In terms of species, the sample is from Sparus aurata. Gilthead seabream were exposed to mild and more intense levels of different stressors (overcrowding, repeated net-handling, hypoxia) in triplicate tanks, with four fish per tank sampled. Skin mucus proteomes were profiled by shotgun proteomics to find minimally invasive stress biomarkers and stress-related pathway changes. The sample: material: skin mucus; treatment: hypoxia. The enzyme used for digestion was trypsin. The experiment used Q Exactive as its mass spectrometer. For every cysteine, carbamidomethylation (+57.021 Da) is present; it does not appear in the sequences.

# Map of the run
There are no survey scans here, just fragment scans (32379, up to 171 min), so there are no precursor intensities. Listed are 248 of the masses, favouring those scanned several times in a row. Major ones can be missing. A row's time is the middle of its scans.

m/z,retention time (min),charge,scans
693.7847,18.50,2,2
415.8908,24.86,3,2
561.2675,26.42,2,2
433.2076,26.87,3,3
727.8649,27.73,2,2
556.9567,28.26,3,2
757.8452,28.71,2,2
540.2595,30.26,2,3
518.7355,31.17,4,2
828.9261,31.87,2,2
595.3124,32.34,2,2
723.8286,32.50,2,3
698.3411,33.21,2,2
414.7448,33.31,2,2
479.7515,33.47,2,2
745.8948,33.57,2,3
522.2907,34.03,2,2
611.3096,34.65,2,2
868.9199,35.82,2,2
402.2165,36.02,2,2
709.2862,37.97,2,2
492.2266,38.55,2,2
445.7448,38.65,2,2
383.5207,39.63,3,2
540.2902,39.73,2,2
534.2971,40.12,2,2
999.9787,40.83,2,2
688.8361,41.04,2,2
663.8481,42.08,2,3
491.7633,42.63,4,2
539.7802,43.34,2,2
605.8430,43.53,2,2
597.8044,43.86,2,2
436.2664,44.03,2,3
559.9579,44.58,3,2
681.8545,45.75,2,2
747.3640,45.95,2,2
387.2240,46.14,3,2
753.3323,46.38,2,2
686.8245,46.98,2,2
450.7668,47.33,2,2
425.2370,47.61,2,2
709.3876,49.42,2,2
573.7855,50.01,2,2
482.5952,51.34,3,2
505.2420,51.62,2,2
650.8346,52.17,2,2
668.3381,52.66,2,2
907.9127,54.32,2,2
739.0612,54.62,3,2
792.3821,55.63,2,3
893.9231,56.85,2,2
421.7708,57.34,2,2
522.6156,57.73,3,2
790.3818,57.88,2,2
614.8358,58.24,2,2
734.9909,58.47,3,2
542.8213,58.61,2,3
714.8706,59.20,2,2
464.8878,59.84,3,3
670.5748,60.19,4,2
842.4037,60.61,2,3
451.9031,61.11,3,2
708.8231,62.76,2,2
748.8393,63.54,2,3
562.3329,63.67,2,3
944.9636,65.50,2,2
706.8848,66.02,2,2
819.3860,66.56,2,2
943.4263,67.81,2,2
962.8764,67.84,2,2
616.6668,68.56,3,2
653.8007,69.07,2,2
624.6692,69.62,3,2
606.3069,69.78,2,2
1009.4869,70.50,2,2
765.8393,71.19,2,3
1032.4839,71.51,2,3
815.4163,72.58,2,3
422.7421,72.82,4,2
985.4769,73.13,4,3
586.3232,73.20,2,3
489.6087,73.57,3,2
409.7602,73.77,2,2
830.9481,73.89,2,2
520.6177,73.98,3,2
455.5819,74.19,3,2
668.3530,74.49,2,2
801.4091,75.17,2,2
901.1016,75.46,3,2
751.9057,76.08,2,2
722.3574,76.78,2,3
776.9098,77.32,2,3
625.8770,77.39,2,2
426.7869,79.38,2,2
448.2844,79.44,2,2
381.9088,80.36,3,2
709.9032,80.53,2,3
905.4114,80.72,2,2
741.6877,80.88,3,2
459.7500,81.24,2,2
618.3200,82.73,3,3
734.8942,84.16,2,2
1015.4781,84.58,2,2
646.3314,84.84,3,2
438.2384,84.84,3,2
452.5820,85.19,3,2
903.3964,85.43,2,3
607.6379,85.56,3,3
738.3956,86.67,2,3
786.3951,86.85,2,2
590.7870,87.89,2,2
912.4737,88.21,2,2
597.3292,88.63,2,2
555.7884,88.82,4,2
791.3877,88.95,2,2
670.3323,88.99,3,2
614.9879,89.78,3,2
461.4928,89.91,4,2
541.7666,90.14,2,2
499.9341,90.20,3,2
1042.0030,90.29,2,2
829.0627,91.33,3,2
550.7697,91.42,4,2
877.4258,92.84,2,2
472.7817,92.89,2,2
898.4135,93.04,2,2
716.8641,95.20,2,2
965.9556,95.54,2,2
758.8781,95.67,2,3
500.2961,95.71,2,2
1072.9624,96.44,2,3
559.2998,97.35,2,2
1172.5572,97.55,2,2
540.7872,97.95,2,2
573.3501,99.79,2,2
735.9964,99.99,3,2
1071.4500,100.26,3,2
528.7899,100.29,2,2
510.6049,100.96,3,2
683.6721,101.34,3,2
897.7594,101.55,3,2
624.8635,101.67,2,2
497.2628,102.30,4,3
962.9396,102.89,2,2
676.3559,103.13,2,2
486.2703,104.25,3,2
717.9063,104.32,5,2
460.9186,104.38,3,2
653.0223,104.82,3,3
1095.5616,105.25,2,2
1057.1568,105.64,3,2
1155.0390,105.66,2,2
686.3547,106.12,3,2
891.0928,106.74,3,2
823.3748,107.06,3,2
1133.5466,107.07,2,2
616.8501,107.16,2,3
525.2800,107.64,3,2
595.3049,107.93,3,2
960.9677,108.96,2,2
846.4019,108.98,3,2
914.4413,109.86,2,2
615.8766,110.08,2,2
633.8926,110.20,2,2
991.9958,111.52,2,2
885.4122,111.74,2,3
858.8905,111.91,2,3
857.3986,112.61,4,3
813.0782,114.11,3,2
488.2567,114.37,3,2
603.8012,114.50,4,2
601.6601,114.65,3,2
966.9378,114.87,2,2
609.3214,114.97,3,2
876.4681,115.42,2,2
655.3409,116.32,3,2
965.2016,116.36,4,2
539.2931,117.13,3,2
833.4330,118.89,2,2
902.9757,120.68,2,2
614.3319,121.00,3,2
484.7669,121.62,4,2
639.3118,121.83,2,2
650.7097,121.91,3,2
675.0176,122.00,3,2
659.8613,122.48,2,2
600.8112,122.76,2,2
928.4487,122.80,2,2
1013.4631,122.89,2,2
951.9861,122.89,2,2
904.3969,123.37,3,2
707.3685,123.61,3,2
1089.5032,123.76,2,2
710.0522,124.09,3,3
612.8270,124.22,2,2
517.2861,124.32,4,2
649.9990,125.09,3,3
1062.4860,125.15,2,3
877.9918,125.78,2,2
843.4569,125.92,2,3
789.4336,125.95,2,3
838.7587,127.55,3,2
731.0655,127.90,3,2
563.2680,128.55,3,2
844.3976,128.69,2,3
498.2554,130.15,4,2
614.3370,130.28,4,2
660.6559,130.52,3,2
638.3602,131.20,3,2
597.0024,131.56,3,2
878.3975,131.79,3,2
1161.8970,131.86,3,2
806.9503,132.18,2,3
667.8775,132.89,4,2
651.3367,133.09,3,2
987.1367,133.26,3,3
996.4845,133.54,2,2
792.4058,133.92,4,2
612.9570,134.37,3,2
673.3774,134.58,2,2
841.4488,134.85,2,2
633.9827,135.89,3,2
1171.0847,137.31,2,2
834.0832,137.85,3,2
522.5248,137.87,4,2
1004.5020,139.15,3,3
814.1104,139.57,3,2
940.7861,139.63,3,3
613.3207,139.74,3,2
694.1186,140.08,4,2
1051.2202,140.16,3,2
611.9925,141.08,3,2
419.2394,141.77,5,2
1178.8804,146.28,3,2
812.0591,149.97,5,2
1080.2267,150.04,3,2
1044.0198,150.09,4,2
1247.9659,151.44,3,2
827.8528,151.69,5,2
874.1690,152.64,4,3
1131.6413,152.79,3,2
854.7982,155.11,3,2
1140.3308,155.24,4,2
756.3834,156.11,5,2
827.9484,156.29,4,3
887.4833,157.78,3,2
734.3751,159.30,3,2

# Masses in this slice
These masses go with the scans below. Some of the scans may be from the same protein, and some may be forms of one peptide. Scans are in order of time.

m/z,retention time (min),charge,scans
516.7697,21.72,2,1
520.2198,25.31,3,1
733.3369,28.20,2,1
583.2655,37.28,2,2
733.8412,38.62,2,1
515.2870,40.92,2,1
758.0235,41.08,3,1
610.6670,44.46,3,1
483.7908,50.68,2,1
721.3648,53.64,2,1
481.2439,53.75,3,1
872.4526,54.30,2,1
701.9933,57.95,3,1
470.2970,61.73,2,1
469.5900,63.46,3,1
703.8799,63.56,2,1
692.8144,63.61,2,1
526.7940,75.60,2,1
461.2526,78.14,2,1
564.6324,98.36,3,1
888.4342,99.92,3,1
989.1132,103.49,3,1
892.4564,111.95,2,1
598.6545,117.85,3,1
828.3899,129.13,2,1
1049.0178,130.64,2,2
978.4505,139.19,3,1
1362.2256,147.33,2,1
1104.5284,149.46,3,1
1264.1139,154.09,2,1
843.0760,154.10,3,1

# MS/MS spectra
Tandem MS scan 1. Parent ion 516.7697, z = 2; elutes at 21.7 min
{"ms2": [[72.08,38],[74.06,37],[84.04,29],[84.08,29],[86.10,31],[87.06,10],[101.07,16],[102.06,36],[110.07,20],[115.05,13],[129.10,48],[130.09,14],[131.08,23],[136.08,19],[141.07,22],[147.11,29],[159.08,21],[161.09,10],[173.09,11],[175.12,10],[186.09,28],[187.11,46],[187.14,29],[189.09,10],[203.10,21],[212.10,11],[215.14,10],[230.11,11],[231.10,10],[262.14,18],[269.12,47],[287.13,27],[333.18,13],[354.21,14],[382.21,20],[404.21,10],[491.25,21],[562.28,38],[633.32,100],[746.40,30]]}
Plausible peptides:
1. GGATIAASAADK: very strong
From: Exportin-2 (CSE1L, A0A671U0K0)
Ions assigned: 74.06 (T immonium), 84.08 (K-NH3 immonium), 86.10 (L/I immonium), 87.06 (a2), 115.05 (b2), 129.10 (y1-H2O), 130.09 (y1-NH3), 131.08 (int(AS-CO)), 141.07 (int(AS-H2O)), 147.11 (y1), 159.08 (int(AS)), 173.09 (int(AT)), 186.09 (b3), 187.14 (int(TI-CO)), 212.10 (int(GAT-H2O)), 215.14 (int(TI)), 230.11 (int(GAT)), 262.14 (y2), 269.12 (b4-H2O), 287.13 (b4), 333.18 (y3), 382.21 (b5-H2O), 404.21 (y4), 491.25 (y5), 562.28 (y6), 633.32 (y7), 746.40 (y8)

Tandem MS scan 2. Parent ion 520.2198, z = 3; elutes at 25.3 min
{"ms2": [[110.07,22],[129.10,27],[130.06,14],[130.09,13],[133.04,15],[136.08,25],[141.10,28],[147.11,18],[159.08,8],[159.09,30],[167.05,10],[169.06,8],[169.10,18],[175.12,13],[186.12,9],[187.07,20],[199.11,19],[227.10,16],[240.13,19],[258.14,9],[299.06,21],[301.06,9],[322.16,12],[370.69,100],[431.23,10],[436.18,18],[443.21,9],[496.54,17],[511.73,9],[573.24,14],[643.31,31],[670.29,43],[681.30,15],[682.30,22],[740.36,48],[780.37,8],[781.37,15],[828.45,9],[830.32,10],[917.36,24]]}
Plausible peptides:
1. APEGTWSCPHCEK: very strong
From: Chromodomain helicase DNA binding protein 4a (CHD4, A0A671W9K3)
Ions assigned: 110.07 (H immonium), 129.10 (y1-H2O), 130.09 (y1-NH3), 133.04 (C(cam) immonium), 141.10 (a2), 147.11 (y1), 159.09 (W immonium), 169.10 (b2), 258.14 (y2-H2O), 436.18 (y3), 496.54 (y12+++), 573.24 (y4), 670.29 (y5), 830.32 (y6), 917.36 (y7)

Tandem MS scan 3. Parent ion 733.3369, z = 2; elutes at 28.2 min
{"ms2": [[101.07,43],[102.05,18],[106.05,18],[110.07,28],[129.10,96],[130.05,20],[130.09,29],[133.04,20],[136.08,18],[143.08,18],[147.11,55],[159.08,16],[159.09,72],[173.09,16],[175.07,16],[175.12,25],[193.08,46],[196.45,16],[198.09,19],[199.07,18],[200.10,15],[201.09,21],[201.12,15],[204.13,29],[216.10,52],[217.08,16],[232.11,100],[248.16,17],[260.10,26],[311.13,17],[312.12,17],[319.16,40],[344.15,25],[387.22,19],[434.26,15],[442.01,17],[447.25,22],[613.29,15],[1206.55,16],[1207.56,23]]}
Plausible peptides:
1. CVCEEELVKDGK: strong
From: Cofilin-1-like (LOC115596464, A0A671YQQ7)
Ions assigned: 102.05 (E immonium), 129.10 (y1-H2O), 130.09 (y1-NH3), 133.04 (a1), 147.11 (y1), 204.13 (y2), 232.11 (a2), 260.10 (b2), 319.16 (y3), 447.25 (y4), 1206.55 (y10), 1207.56 (y10 isotope)

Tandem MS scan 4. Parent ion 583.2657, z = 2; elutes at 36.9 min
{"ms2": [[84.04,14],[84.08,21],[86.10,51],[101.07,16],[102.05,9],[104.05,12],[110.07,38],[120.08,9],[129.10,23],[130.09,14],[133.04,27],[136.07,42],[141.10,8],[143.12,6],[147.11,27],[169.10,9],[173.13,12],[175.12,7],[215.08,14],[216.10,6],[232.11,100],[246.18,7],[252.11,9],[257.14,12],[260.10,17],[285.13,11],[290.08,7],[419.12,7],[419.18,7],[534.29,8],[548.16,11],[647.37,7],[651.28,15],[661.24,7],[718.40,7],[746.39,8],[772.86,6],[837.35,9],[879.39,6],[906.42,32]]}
Relative to scan 3, the neutral mass is about 300.14 Da lighter. The peaks in common include that scan's b2 and y1. Shifted by that mass: scan 3's y10 to 906.42 (y7 here).
Plausible peptides:
1. CVCEEELVK: very strong
From: Cofilin-1-like (LOC115596464, A0A671YQQ7)
Ions assigned: 84.04 (E-H2O immonium), 84.08 (K-NH3 immonium), 86.10 (L/I immonium), 102.05 (E immonium), 129.10 (y1-H2O), 130.09 (y1-NH3), 133.04 (a1), 147.11 (y1), 232.11 (a2), 246.18 (y2), 260.10 (b2), 290.08 (int(CE)), 419.12 (int(CEE)), 548.16 (int(CEEE)), 746.39 (y6), 906.42 (y7)

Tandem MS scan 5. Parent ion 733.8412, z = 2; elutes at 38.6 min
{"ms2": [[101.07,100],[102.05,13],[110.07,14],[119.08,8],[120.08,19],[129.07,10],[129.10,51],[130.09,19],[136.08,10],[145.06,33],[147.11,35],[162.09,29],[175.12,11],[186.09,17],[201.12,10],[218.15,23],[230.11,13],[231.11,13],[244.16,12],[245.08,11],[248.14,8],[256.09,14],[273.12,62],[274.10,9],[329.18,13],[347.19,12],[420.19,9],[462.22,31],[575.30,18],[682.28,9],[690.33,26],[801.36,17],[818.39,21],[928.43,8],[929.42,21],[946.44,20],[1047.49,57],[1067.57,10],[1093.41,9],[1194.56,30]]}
Plausible peptides:
1. SGQFTQQDIDEAK: very strong
From: Presequence protease, mitochondrial (PITRM1, A0A671YWV9)
Ions assigned: 101.07 (Q immonium), 102.05 (E immonium), 120.08 (F immonium), 129.10 (y1-H2O), 130.09 (y1-NH3), 145.06 (b2), 147.11 (y1), 186.09 (int(GQ)), 201.12 (y2-NH3), 218.15 (y2), 230.11 (int(TQ)), 245.08 (int(DE)), 256.09 (b3-NH3), 273.12 (b3), 329.18 (y3-H2O), 347.19 (y3), 420.19 (b4), 462.22 (y4), 575.30 (y5), 690.33 (y6), 801.36 (y7-NH3), 818.39 (y7), 928.43 (y8-H2O), 929.42 (y8-NH3), 946.44 (y8), 1047.49 (y9), 1194.56 (y10)

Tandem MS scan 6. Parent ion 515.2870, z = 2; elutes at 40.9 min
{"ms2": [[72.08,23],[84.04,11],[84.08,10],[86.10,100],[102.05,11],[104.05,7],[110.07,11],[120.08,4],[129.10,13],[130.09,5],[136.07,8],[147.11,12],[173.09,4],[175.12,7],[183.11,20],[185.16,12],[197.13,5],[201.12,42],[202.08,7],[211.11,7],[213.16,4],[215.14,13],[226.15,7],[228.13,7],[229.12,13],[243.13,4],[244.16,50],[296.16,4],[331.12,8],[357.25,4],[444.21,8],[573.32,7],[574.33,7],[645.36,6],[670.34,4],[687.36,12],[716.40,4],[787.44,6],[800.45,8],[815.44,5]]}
Plausible peptides:
1. ELAAATNALR: strong
From: Small nuclear ribonucleoprotein polypeptide B2 (SNRPB2, A0A671VVL0)
Ions assigned: 84.04 (E-H2O immonium), 86.10 (L/I immonium), 102.05 (a1), 175.12 (y1), 215.14 (a2), 243.13 (b2), 296.16 (b3-H2O), 574.33 (y5), 645.36 (y6), 716.40 (y7), 787.44 (y8)
Likely interfering peptide: EVINSEIPK (2+), giving 147.11 (y1), 229.12 (b2), 244.16 (y2), 357.25 (y3), 573.32 (y5), 687.36 (y6), 800.45 (y7)

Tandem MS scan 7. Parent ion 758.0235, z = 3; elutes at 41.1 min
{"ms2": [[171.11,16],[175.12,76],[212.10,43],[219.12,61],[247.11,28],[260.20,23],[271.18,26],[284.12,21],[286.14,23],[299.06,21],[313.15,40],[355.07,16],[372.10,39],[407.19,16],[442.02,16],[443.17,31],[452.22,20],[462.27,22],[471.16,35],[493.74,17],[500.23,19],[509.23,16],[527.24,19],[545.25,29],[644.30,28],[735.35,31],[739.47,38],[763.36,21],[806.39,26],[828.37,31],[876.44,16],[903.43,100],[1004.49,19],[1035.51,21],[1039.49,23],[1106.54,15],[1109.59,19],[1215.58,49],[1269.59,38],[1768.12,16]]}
Plausible peptides:
1. TPSTGTPADTQPNTPAAVDDSTK: strong
From: Chromodomain helicase DNA binding protein 4a (CHD4, A0A671W9K3)
Ions assigned: 171.11 (a2), 284.12 (int(PAD)), 286.14 (b3), 313.15 (int(PNT)), 452.22 (y9++), 493.74 (y10-H2O++), 527.24 (b6-H2O), 545.25 (b6), 735.35 (y7), 806.39 (y8), 828.37 (b9), 903.43 (y9), 1004.49 (y10), 1215.58 (y12)

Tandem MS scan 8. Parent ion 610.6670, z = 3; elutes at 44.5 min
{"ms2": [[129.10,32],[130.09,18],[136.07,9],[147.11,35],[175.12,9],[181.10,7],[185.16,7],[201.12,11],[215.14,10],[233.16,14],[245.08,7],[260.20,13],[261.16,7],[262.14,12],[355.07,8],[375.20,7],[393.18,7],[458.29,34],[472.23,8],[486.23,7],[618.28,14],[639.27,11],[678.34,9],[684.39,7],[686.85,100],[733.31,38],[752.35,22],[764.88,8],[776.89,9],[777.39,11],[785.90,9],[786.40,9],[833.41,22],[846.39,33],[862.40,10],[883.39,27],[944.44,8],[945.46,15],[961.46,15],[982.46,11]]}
Plausible peptides:
1. RPDRPPENPVVDPTIK: weak
From: Chromodomain helicase DNA binding protein 4a (CHD4, A0A671W9K3), if the peptide is right
Ions assigned: 129.10 (y1-H2O), 130.09 (y1-NH3), 147.11 (y1), 260.20 (y2), 458.29 (y4), 678.34 (b12-NH3++), 686.85 (b12++), 776.89 (b14-H2O++), 777.39 (b14-H2O++ isotope), 785.90 (b14++), 786.40 (b14++ isotope), 945.46 (b8-NH3)
Likely interfering peptide: KHEEDIMVLDDQNNK (3+), giving 261.16 (y2), 375.20 (y3), 618.28 (y5), 639.27 (b5), 733.31 (y6), 752.35 (b6), 846.39 (y7), 883.39 (b7), 982.46 (b8)

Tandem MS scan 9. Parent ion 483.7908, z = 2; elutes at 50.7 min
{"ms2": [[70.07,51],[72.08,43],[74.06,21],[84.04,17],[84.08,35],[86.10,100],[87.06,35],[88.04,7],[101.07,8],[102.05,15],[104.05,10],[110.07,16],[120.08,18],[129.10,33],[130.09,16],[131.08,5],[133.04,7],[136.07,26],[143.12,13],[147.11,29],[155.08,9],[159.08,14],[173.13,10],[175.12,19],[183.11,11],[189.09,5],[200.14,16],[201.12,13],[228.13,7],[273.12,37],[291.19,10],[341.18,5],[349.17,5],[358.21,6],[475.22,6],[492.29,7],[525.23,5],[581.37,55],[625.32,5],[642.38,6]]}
Plausible peptides:
1. TGNIPPLVR: strong
From: Exportin-2 (CSE1L, A0A671U0K0)
Ions assigned: 70.07 (P immonium), 72.08 (V immonium), 74.06 (a1), 86.10 (L/I immonium), 87.06 (N immonium), 131.08 (a2), 159.08 (b2), 175.12 (y1), 200.14 (int(NI-CO)), 228.13 (int(NI)), 273.12 (b3), 291.19 (y5++), 581.37 (y5)

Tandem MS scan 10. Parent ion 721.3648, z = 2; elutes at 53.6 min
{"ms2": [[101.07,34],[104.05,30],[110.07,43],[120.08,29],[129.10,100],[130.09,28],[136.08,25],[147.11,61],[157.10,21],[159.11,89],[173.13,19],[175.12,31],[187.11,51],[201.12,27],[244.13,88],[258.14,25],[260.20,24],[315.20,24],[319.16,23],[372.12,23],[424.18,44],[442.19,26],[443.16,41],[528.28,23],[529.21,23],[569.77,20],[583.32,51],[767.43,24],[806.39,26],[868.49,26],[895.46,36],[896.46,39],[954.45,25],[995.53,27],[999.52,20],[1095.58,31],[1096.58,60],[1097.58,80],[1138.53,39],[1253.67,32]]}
Plausible peptides:
1. ADSLHQSLSALGDK: weak
2. QTDKAGCATFTLK selected as M+1: very weak
The evidence is split between these peptides.
From: Alanine--tRNA ligase (AARS, A0A671VHR4), if the peptide is right
Ions assigned, assuming the first: 101.07 (Q immonium), 110.07 (H immonium), 129.10 (y1-H2O), 130.09 (y1-NH3), 147.11 (y1), 244.13 (y2-H2O), 319.16 (y3), 528.28 (y10++)

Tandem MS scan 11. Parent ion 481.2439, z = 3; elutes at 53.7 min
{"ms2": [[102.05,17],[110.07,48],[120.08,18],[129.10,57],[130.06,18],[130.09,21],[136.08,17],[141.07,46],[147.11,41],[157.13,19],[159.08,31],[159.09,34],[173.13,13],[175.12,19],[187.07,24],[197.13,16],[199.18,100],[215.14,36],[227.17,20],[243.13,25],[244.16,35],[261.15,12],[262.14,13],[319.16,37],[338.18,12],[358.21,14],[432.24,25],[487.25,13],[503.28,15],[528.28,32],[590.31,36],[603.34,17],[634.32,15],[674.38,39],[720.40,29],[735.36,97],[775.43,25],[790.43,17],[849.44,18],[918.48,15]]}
Plausible peptides:
1. ADSLHQSLSALGDK: strong
From: Alanine--tRNA ligase (AARS, A0A671VHR4)
Ions assigned: 110.07 (H immonium), 129.10 (y1-H2O), 130.09 (y1-NH3), 147.11 (y1), 159.08 (a2), 187.07 (b2), 262.14 (y2), 319.16 (y3), 338.18 (int(SLH)), 432.24 (y4), 503.28 (y5), 528.28 (y10++), 590.31 (y6), 790.43 (y8), 918.48 (y9)

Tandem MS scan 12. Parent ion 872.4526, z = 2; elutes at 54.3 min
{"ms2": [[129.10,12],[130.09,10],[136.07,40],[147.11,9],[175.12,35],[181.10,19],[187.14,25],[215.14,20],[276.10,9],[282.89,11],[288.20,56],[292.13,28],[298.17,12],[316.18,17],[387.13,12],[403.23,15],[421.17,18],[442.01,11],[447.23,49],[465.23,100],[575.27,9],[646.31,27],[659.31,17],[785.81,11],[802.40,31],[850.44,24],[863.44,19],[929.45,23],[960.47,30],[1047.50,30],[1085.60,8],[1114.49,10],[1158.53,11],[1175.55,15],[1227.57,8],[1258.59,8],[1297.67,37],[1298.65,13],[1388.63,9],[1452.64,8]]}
Plausible peptides:
1. TITIALSDGGRPDNTGR: strong
From: Alanine--tRNA ligase (AARS, A0A671VHR4)
Ions assigned: 175.12 (y1), 187.14 (a2), 215.14 (b2), 298.17 (b3-H2O), 316.18 (b3), 447.23 (y4), 465.23 (y9++), 659.31 (y6), 863.44 (parent-H2O++), 929.45 (y9), 1085.60 (b11), 1114.49 (y11-NH3), 1227.57 (y12-NH3), 1297.67 (b13)
Likely interfering peptide: YQEM(ox)QSSAGVAGDDLR (2+), giving 288.20 (y2), 292.13 (b2), 403.23 (y3), 421.17 (b3), 575.27 (y5), 646.31 (y6), 802.40 (y8), 960.47 (y10), 1047.50 (y11), 1175.55 (y12)

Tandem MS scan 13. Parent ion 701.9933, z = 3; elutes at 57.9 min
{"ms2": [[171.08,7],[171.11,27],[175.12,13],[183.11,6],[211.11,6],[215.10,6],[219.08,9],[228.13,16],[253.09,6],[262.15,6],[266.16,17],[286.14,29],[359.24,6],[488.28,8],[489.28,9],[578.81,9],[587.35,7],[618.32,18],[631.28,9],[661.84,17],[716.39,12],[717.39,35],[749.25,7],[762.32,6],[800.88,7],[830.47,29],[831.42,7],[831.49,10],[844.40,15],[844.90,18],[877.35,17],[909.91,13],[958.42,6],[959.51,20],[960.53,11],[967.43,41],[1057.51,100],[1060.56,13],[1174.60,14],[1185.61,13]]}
Plausible peptides:
1. AVDMSYDHKPEDEVELAR: very strong
From: Protein phosphatase 1G (PPM1G, A0A671YMP4)
Ions assigned: 171.11 (b2), 175.12 (y1), 215.10 (int(VD)), 219.08 (int(MS)), 253.09 (int(DH)), 266.16 (int(HK)), 286.14 (b3), 359.24 (y3), 488.28 (y4), 587.35 (y5), 661.84 (y11++), 716.39 (y6), 800.88 (y13++), 831.42 (y7), 844.40 (y14++), 844.90 (y14++ isotope), 909.91 (y15++), 958.42 (y16-H2O++), 967.43 (y16++), 1057.51 (y9), 1185.61 (y10)

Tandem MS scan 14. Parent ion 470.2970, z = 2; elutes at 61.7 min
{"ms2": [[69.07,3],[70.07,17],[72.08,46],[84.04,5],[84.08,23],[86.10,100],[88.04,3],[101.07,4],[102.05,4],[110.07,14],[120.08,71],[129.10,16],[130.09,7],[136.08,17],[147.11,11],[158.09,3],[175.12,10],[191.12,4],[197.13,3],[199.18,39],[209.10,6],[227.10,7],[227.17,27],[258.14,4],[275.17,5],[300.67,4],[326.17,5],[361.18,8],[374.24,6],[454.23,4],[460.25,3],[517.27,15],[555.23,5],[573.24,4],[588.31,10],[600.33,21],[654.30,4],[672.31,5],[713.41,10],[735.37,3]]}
Plausible peptides:
1. IIIPEVQK: very strong
From: Exportin-2 (CSE1L, A0A671U0K0)
Ions assigned: 70.07 (P immonium), 72.08 (V immonium), 84.04 (E-H2O immonium), 84.08 (K-NH3 immonium), 86.10 (L/I immonium), 101.07 (Q immonium), 102.05 (E immonium), 129.10 (y1-H2O), 130.09 (y1-NH3), 147.11 (y1), 199.18 (a2), 227.10 (int(PE)), 227.17 (b2), 258.14 (y2-NH3), 275.17 (y2), 300.67 (y5++), 326.17 (int(PEV)), 374.24 (y3), 454.23 (int(PEVQ)), 600.33 (y5), 713.41 (y6)

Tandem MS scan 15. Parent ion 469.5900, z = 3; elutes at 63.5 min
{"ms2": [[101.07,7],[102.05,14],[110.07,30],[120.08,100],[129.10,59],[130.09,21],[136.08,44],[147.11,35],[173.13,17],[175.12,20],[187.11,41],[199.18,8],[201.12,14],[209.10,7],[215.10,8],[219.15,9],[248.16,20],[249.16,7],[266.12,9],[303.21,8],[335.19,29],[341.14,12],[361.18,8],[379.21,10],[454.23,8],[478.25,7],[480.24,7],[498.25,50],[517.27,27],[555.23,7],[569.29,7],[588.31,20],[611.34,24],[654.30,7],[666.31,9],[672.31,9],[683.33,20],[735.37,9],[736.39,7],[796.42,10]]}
Plausible peptides:
1. DVKPENLLYSTK: very strong
From: non-specific serine/threonine protein kinase (MAPKAPK2, A0A671UNR9)
Ions assigned: 102.05 (E immonium), 129.10 (y1-H2O), 130.09 (y1-NH3), 136.08 (Y immonium), 147.11 (y1), 187.11 (a2), 215.10 (b2), 248.16 (y2), 335.19 (y3), 341.14 (int(PEN)), 454.23 (int(PENL)), 480.24 (y4-H2O), 498.25 (y4), 569.29 (b5), 611.34 (y5), 666.31 (b6-NH3), 683.33 (b6), 796.42 (b7)

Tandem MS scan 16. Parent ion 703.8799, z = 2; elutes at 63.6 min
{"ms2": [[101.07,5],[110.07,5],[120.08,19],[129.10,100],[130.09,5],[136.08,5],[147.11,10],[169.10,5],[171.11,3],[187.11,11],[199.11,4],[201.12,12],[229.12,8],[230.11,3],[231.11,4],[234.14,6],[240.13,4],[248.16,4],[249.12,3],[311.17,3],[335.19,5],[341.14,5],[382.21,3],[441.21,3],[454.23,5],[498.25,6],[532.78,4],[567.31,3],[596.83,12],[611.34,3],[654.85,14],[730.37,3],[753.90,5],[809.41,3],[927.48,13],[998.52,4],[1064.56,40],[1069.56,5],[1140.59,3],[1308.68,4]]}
The same neutral mass as scan 15, in a different charge state and at about the same time. Recurring here: scan 15's y1, y2, y3, y4 and y5.
Plausible peptides:
1. DVKPENLLYSTK: very strong
From: non-specific serine/threonine protein kinase (MAPKAPK2, A0A671UNR9)
Ions assigned: 129.10 (y1-H2O), 130.09 (y1-NH3), 136.08 (Y immonium), 147.11 (y1), 187.11 (a2), 248.16 (y2), 335.19 (y3), 341.14 (int(PEN)), 454.23 (int(PENL)), 498.25 (y4), 532.78 (y9++), 567.31 (int(PENLL)), 596.83 (y10++), 611.34 (y5), 730.37 (int(PENLLY)), 1064.56 (y9)

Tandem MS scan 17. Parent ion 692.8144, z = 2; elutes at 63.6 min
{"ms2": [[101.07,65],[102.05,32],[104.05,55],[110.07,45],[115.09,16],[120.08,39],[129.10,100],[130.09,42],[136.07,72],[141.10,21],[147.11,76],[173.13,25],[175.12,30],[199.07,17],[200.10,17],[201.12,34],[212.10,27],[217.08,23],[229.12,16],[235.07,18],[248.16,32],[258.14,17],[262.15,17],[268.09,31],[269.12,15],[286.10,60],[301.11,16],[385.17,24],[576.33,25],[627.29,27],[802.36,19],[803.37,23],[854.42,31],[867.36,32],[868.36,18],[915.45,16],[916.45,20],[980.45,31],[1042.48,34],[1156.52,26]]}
Plausible peptides:
1. MPNGMYDGSALTK: very strong
From: Chromodomain helicase DNA binding protein 4a (CHD4, A0A671W9K3)
Ions assigned: 104.05 (M immonium), 129.10 (y1-H2O), 130.09 (y1-NH3), 136.07 (Y immonium), 147.11 (y1), 248.16 (y2), 269.12 (int(PNG)), 576.33 (y6), 627.29 (y12++), 854.42 (y8), 1042.48 (y10), 1156.52 (y11)

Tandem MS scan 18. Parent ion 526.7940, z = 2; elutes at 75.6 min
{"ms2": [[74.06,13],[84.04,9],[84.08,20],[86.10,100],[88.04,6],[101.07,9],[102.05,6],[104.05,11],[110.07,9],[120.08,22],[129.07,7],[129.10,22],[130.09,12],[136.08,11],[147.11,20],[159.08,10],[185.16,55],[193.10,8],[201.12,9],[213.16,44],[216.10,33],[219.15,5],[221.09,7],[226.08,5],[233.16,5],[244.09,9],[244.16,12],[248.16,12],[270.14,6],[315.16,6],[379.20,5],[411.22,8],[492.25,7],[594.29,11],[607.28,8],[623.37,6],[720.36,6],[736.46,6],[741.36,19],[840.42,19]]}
Plausible peptides:
1. VLVFSQMTK: very strong
From: Chromodomain helicase DNA binding protein 4a (CHD4, A0A671W9K3)
Ions assigned: 74.06 (T immonium), 84.04 (Q-NH3 immonium), 84.08 (K-NH3 immonium), 86.10 (L/I immonium), 101.07 (Q immonium), 104.05 (M immonium), 120.08 (F immonium), 129.10 (y1-H2O), 130.09 (y1-NH3), 147.11 (y1), 185.16 (a2), 213.16 (b2), 216.10 (int(SQ)), 248.16 (y2), 379.20 (y3), 594.29 (y5), 741.36 (y6), 840.42 (y7)

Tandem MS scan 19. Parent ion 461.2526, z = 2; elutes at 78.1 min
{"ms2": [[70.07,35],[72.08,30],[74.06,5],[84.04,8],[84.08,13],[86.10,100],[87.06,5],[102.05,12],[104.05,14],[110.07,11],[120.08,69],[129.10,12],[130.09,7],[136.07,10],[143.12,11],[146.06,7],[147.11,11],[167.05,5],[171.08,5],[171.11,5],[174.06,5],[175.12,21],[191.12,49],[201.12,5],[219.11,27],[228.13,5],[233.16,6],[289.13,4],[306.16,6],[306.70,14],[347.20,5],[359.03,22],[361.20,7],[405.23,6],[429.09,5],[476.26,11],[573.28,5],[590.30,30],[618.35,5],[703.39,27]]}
Plausible peptides:
1. AFLNAVMR: very strong
From: Chromodomain helicase DNA binding protein 4a (CHD4, A0A671W9K3)
Ions assigned: 72.08 (V immonium), 86.10 (L/I immonium), 87.06 (N immonium), 104.05 (M immonium), 120.08 (F immonium), 143.12 (int(AV-CO)), 171.11 (int(AV)), 175.12 (y1), 191.12 (a2), 219.11 (b2), 228.13 (int(LN)), 289.13 (y2-NH3), 306.16 (y2), 405.23 (y3), 476.26 (y4), 573.28 (y5-NH3), 590.30 (y5), 703.39 (y6)

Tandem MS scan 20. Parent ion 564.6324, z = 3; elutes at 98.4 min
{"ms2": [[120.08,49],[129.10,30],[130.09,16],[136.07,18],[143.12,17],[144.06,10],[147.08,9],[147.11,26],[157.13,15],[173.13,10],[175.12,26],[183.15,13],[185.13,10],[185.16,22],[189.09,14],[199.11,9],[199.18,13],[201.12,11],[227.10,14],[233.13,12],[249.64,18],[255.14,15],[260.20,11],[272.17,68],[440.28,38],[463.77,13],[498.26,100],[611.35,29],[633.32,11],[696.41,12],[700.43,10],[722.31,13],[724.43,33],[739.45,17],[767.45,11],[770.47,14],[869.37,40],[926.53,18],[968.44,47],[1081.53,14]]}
Plausible peptides:
1. SPIHGDDFVILPEPR: very strong
From: Vacuolar protein sorting 13 homolog C (VPS13C, A0A671VVB0)
Ions assigned: 120.08 (F immonium), 175.12 (y1), 199.11 (int(PE-CO)), 227.10 (int(PE)), 249.64 (y4++), 255.14 (y2-NH3), 272.17 (y2), 498.26 (y4), 611.35 (y5), 722.31 (b7), 724.43 (y6), 869.37 (b8), 968.44 (b9), 1081.53 (b10)

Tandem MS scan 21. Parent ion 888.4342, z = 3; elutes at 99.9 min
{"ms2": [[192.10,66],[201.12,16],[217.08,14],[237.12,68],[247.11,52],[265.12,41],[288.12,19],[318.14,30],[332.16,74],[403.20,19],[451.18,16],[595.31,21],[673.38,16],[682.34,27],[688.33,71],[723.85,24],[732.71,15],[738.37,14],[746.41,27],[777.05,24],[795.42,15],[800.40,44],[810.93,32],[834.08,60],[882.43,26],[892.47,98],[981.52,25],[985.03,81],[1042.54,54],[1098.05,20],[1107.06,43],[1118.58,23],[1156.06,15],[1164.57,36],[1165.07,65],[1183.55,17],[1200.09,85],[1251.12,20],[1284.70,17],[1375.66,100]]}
Plausible peptides:
1. YTADEDGKYEFEQTSATVLALRR: strong
From: Alanine--tRNA ligase (AARS, A0A671VHR4)
Ions assigned: 201.12 (int(TV)), 237.12 (a2), 247.11 (b2-H2O), 265.12 (b2), 288.12 (int(TAD)), 318.14 (b3-H2O), 451.18 (b4), 746.41 (y13++), 800.40 (y21+++), 810.93 (y14++), 834.08 (y22+++), 882.43 (parent-H2O+++), 892.47 (y15++), 985.03 (y17++), 1042.54 (y18++), 1098.05 (y19-H2O++), 1107.06 (y19++), 1156.06 (y20-NH3++), 1164.57 (y20++), 1165.07 (y20++ isotope), 1200.09 (y21++)

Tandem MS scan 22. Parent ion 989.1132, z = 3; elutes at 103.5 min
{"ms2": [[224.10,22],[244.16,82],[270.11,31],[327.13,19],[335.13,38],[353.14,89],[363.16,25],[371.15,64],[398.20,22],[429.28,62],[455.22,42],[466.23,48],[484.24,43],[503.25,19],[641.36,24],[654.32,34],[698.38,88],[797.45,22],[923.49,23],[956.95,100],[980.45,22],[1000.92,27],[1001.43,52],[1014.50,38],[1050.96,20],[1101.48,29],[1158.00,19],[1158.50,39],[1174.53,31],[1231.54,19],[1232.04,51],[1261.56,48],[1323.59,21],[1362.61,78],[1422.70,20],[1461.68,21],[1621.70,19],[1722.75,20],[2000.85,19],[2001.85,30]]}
Plausible peptides: no peptide assigned

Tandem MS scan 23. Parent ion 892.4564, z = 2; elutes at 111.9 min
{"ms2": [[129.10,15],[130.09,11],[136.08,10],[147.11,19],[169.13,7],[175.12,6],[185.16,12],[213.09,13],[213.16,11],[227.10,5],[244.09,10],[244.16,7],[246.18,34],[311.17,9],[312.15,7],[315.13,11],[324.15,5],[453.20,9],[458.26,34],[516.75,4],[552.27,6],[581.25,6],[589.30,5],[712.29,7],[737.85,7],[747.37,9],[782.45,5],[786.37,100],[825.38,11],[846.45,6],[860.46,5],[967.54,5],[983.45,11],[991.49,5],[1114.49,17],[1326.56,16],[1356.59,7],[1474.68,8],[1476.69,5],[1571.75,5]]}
Plausible peptides:
1. VLPPEEQMISAMPDVK: very strong
From: Protein phosphatase 1G (PPM1G, A0A671YMP4)
Ions assigned: 129.10 (y1-H2O), 130.09 (y1-NH3), 147.11 (y1), 185.16 (a2), 213.09 (int(PD)), 213.16 (b2), 227.10 (int(PE)), 246.18 (y2), 312.15 (int(PDV)), 324.15 (int(PPE)), 453.20 (int(PPEE)), 458.26 (y4), 581.25 (int(PPEEQ)), 589.30 (y5), 712.29 (int(PPEEQM)), 737.85 (y13++), 747.37 (y7), 786.37 (y14++), 860.46 (y8), 991.49 (y9), 1474.68 (y13), 1571.75 (y14)

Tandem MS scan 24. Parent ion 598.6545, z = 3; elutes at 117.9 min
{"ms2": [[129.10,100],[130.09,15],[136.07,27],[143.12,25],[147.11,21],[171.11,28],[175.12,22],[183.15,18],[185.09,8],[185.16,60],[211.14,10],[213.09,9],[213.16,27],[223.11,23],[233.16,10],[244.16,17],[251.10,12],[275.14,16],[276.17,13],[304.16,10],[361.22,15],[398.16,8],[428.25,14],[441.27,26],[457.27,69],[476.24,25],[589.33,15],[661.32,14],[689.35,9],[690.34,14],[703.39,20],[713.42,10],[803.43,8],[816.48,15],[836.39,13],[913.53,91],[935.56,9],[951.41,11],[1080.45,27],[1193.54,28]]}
Plausible peptides:
1. LVLFKIEDSCIDVSR: very strong
From: Cofilin-1-like (LOC115596464, A0A671YQQ7)
Ions assigned: 175.12 (y1), 185.16 (a2), 213.16 (b2), 361.22 (y3), 476.24 (y4), 589.33 (y5), 661.32 (y11++), 836.39 (y7), 951.41 (y8), 1080.45 (y9), 1193.54 (y10)

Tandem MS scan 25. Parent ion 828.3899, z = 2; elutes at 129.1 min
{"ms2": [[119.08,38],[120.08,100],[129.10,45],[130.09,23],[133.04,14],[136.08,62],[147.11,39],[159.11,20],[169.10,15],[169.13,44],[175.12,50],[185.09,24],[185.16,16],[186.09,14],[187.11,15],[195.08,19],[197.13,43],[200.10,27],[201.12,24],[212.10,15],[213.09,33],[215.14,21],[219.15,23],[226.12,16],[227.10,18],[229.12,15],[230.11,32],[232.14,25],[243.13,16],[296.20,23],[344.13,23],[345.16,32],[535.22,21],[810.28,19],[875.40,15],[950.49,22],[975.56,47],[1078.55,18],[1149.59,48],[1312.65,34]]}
Plausible peptides:
1. DPMYAQLEEQYLR: very strong
From: Chromodomain helicase DNA binding protein 4a (CHD4, A0A671W9K3)
Ions assigned: 136.08 (Y immonium), 175.12 (y1), 185.09 (a2), 195.08 (b2-H2O), 213.09 (b2), 344.13 (b3), 950.49 (y7), 1078.55 (y8), 1149.59 (y9), 1312.65 (y10)

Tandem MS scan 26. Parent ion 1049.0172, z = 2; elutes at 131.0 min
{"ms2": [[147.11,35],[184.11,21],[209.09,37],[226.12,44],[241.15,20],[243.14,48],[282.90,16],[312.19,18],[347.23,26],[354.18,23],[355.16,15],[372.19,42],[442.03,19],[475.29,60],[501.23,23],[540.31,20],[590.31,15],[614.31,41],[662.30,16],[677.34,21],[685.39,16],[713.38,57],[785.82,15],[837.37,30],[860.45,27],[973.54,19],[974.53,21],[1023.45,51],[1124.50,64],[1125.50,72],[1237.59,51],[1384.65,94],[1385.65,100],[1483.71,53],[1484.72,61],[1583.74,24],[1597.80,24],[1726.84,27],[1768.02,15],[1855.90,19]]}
Plausible peptides:
1. NKEELVFLTWCSDGASIK: very strong
From: Cofilin-1-like (LOC115596464, A0A671YQQ7)
Ions assigned: 147.11 (y1), 226.12 (b2-NH3), 243.14 (b2), 347.23 (y3), 354.18 (b3-H2O), 355.16 (b3-NH3), 372.19 (b3), 475.29 (y5), 501.23 (b4), 590.31 (y6), 614.31 (b5), 677.34 (y7), 685.39 (a6), 713.38 (b6), 837.37 (y8), 860.45 (b7), 973.54 (b8), 974.53 (b8 isotope), 1023.45 (y9), 1124.50 (y10), 1125.50 (y10 isotope), 1237.59 (y11), 1384.65 (y12), 1385.65 (y12 isotope), 1483.71 (y13), 1484.72 (y13 isotope)

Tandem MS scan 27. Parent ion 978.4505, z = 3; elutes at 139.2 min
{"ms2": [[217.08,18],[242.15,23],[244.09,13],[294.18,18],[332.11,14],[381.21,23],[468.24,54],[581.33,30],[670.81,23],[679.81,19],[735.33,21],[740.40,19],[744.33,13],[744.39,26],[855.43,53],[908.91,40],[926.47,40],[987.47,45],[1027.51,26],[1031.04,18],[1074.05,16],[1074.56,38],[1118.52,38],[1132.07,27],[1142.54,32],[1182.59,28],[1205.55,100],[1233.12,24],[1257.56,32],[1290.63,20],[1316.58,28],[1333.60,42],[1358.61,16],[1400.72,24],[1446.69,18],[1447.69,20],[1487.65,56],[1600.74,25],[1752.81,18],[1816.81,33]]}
Plausible peptides:
1. LLDRNQDATDDTELQSMNEYLSSFK: very strong
From: Chromodomain helicase DNA binding protein 4a (CHD4, A0A671W9K3)
Ions assigned: 217.08 (int(TD)), 242.15 (int(LQ)), 244.09 (int(QD)), 294.18 (y2), 332.11 (int(TDD)), 381.21 (y3), 468.24 (y4), 581.33 (y5), 670.81 (b12-H2O++), 679.81 (b12++), 735.33 (b13-H2O++), 740.40 (b6), 744.33 (b13++), 744.39 (y6), 855.43 (b7), 926.47 (b8), 987.47 (y8), 1027.51 (b9), 1118.52 (y9), 1142.54 (b10), 1205.55 (y10), 1257.56 (b11), 1316.58 (y11-NH3), 1333.60 (y11), 1358.61 (b12), 1446.69 (y12), 1447.69 (y12 isotope), 1487.65 (b13), 1600.74 (b14)

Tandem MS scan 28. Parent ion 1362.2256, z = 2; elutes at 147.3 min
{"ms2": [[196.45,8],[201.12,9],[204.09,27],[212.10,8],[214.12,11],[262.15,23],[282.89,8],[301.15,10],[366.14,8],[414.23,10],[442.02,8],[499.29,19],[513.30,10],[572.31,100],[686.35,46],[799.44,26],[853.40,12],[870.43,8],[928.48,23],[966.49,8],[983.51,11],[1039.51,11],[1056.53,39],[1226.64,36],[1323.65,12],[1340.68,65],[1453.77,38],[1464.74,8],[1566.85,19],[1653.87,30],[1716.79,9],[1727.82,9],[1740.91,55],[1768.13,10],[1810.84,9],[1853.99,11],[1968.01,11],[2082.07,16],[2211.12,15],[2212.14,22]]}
Plausible peptides:
1. ISVNVENNLSSLINGIQELNPNVSR: very strong
From: Uncharacterized protein (A0A671W178)
Ions assigned: 201.12 (b2), 212.10 (int(NP)), 214.12 (int(VN)), 262.15 (y2), 301.15 (int(SVN)), 414.23 (b4), 513.30 (b5), 572.31 (y5), 686.35 (y6), 799.44 (y7), 853.40 (b8-NH3), 870.43 (b8), 928.48 (y8), 966.49 (b9-NH3), 983.51 (b9), 1039.51 (y9-NH3), 1056.53 (y9), 1226.64 (y11), 1323.65 (y12-NH3), 1340.68 (y12), 1453.77 (y13), 1566.85 (y14), 1653.87 (y15), 1740.91 (y16), 1853.99 (y17), 2082.07 (y19), 2211.12 (y20), 2212.14 (y20 isotope)

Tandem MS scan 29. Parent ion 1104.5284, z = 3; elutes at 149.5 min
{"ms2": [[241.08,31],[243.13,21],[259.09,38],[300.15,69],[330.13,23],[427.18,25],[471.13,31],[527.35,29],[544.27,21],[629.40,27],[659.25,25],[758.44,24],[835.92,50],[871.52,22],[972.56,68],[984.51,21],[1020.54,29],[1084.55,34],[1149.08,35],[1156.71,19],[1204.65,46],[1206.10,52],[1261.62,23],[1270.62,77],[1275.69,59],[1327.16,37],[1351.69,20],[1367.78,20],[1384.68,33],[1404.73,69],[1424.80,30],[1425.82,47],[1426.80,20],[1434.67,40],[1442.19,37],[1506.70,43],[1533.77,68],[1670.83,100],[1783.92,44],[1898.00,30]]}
Plausible peptides:
1. VAEEDDLENEEAALLHEEATMTIEELLVR: very strong
From: Protein phosphatase 1G (PPM1G, A0A671YMP4)
Ions assigned: 241.08 (int(EE-H2O)), 243.13 (int(LE)), 259.09 (int(EE)), 300.15 (b3), 330.13 (int(AEE)), 629.40 (y5), 659.25 (b6), 758.44 (y6), 835.92 (y14++), 871.52 (y7), 972.56 (y8), 984.51 (y17++), 1084.55 (y19++), 1149.08 (y20++), 1204.65 (y10), 1206.10 (y21++), 1261.62 (y22-H2O++), 1270.62 (y22++), 1275.69 (y11), 1327.16 (y23++), 1384.68 (y24++), 1404.73 (y12), 1442.19 (y25++), 1506.70 (y26++), 1533.77 (y13), 1670.83 (y14), 1783.92 (y15)

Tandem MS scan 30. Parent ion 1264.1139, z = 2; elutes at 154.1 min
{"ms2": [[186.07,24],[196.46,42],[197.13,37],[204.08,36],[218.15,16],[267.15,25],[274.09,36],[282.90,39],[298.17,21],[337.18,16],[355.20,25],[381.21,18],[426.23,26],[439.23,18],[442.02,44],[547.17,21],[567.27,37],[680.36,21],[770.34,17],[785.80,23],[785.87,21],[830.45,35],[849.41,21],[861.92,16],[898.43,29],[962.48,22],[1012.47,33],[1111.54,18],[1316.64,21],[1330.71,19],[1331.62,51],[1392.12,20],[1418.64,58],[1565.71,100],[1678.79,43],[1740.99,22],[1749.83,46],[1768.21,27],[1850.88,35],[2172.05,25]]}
Plausible peptides:
1. FFEGPVTAIFSGYVNSMLGEYAK: very strong
From: Exportin-2 (CSE1L, A0A671U0K0)
Ions assigned: 197.13 (int(PV)), 218.15 (y2), 267.15 (a2), 298.17 (int(PVT)), 355.20 (int(GPVT)), 381.21 (y3), 567.27 (y5), 680.36 (y6), 849.41 (b8), 898.43 (y8), 962.48 (b9), 1012.47 (y9), 1111.54 (y10), 1331.62 (y12), 1418.64 (y13), 1565.71 (y14), 1678.79 (y15), 1749.83 (y16), 1850.88 (y17)

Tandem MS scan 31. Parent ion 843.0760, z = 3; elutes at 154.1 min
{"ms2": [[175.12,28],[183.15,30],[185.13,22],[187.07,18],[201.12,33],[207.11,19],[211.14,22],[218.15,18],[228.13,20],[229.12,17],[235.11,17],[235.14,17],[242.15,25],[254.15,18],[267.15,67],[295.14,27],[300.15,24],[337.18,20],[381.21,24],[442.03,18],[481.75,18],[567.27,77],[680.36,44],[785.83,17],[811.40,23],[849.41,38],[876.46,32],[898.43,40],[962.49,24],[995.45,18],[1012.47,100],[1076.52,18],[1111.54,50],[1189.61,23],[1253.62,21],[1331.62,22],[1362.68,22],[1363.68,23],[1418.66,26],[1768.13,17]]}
Same neutral mass as scan 30, in a different charge state and at about the same time. Recurring here: that scan's y3, y5, y6, y8, y9, y10, y12 and y13.
Plausible peptides:
1. FFEGPVTAIFSGYVNSMLGEYAK: very strong
From: Exportin-2 (CSE1L, A0A671U0K0)
Ions assigned: 185.13 (int(AI)), 187.07 (int(EG)), 201.12 (y2-NH3), 207.11 (int(FS-CO)), 218.15 (y2), 235.11 (int(FS)), 254.15 (int(GPV)), 267.15 (a2), 295.14 (b2), 300.15 (int(LGE)), 381.21 (y3), 567.27 (y5), 680.36 (y6), 811.40 (y7), 849.41 (b8), 898.43 (y8), 962.49 (b9), 995.45 (y9-NH3), 1012.47 (y9), 1111.54 (y10), 1253.62 (b12), 1331.62 (y12), 1418.66 (y13)

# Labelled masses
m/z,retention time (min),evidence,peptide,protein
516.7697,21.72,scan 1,GGATIAASAADK,CSE1L
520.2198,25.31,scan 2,APEGTWSCPHCEK,CHD4
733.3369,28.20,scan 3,CVCEEELVKDGK,Cofilin-1-like (A0A671YQQ7)
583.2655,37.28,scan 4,CVCEEELVK,Cofilin-1-like (A0A671YQQ7)
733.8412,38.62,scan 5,SGQFTQQDIDEAK,PITRM1
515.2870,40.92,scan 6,ELAAATNALR,SNRPB2
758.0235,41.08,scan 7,TPSTGTPADTQPNTPAAVDDSTK,CHD4
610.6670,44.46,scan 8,RPDRPPENPVVDPTIK (uncertain),"CHD4, if the peptide is right"
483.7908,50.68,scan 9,TGNIPPLVR,CSE1L
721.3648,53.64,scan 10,ADSLHQSLSALGDK (uncertain),"AARS, if the peptide is right"
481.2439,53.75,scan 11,ADSLHQSLSALGDK,AARS
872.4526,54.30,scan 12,TITIALSDGGRPDNTGR,AARS
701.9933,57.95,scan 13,AVDMSYDHKPEDEVELAR,PPM1G
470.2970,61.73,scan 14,IIIPEVQK,CSE1L
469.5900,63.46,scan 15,DVKPENLLYSTK,MAPKAPK2
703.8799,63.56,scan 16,DVKPENLLYSTK,MAPKAPK2
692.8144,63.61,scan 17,MPNGMYDGSALTK,CHD4
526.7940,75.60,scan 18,VLVFSQMTK,CHD4
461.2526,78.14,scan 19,AFLNAVMR,CHD4
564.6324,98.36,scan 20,SPIHGDDFVILPEPR,VPS13C
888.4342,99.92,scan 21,YTADEDGKYEFEQTSATVLALRR,AARS
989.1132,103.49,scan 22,no label,-
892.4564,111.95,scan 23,VLPPEEQMISAMPDVK,PPM1G
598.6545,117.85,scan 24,LVLFKIEDSCIDVSR,Cofilin-1-like (A0A671YQQ7)
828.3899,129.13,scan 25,DPMYAQLEEQYLR,CHD4
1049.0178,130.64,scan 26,NKEELVFLTWCSDGASIK,Cofilin-1-like (A0A671YQQ7)
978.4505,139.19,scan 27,LLDRNQDATDDTELQSMNEYLSSFK,CHD4
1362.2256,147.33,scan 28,ISVNVENNLSSLINGIQELNPNVSR,Uncharacterized protein (A0A671W178)
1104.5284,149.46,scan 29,VAEEDDLENEEAALLHEEATMTIEELLVR,PPM1G
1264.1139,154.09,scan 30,FFEGPVTAIFSGYVNSMLGEYAK,CSE1L
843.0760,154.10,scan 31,FFEGPVTAIFSGYVNSMLGEYAK,CSE1L

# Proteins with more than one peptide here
- Scans 1, 9, 14, 30 and 31: 4 peptides of Exportin-2 (CSE1L, A0A671U0K0). These scans cover residues 414-436, 716-724, 733-744 and 843-850 of its 989 residues.
- Scans 2, 7, 17, 18, 19, 25 and 27: 7 peptides of Chromodomain helicase DNA binding protein 4a (CHD4, A0A671W9K3). These scans cover residues 405-417, 602-614, 1036-1048, 1070-1078, 1255-1279, 1426-1433 and 1543-1565 of its 1804 residues. Scan 8 may belong here too.
- Scans 3, 4, 24 and 26: 4 peptides of Cofilin-1-like (LOC115596464, A0A671YQQ7). These scans cover residues 33-59 and 90-107 of its 160 residues.
- Scans 11, 12 and 21: 3 peptides of Alanine--tRNA ligase (AARS, A0A671VHR4). These scans cover residues 312-328, 497-519 and 775-788 of its 974 residues. Scan 10 may belong here too.
- Scans 13, 23 and 29: 3 peptides of Protein phosphatase 1G (PPM1G, A0A671YMP4). These scans cover residues 127-155, 377-394 and 428-443 of its 561 residues.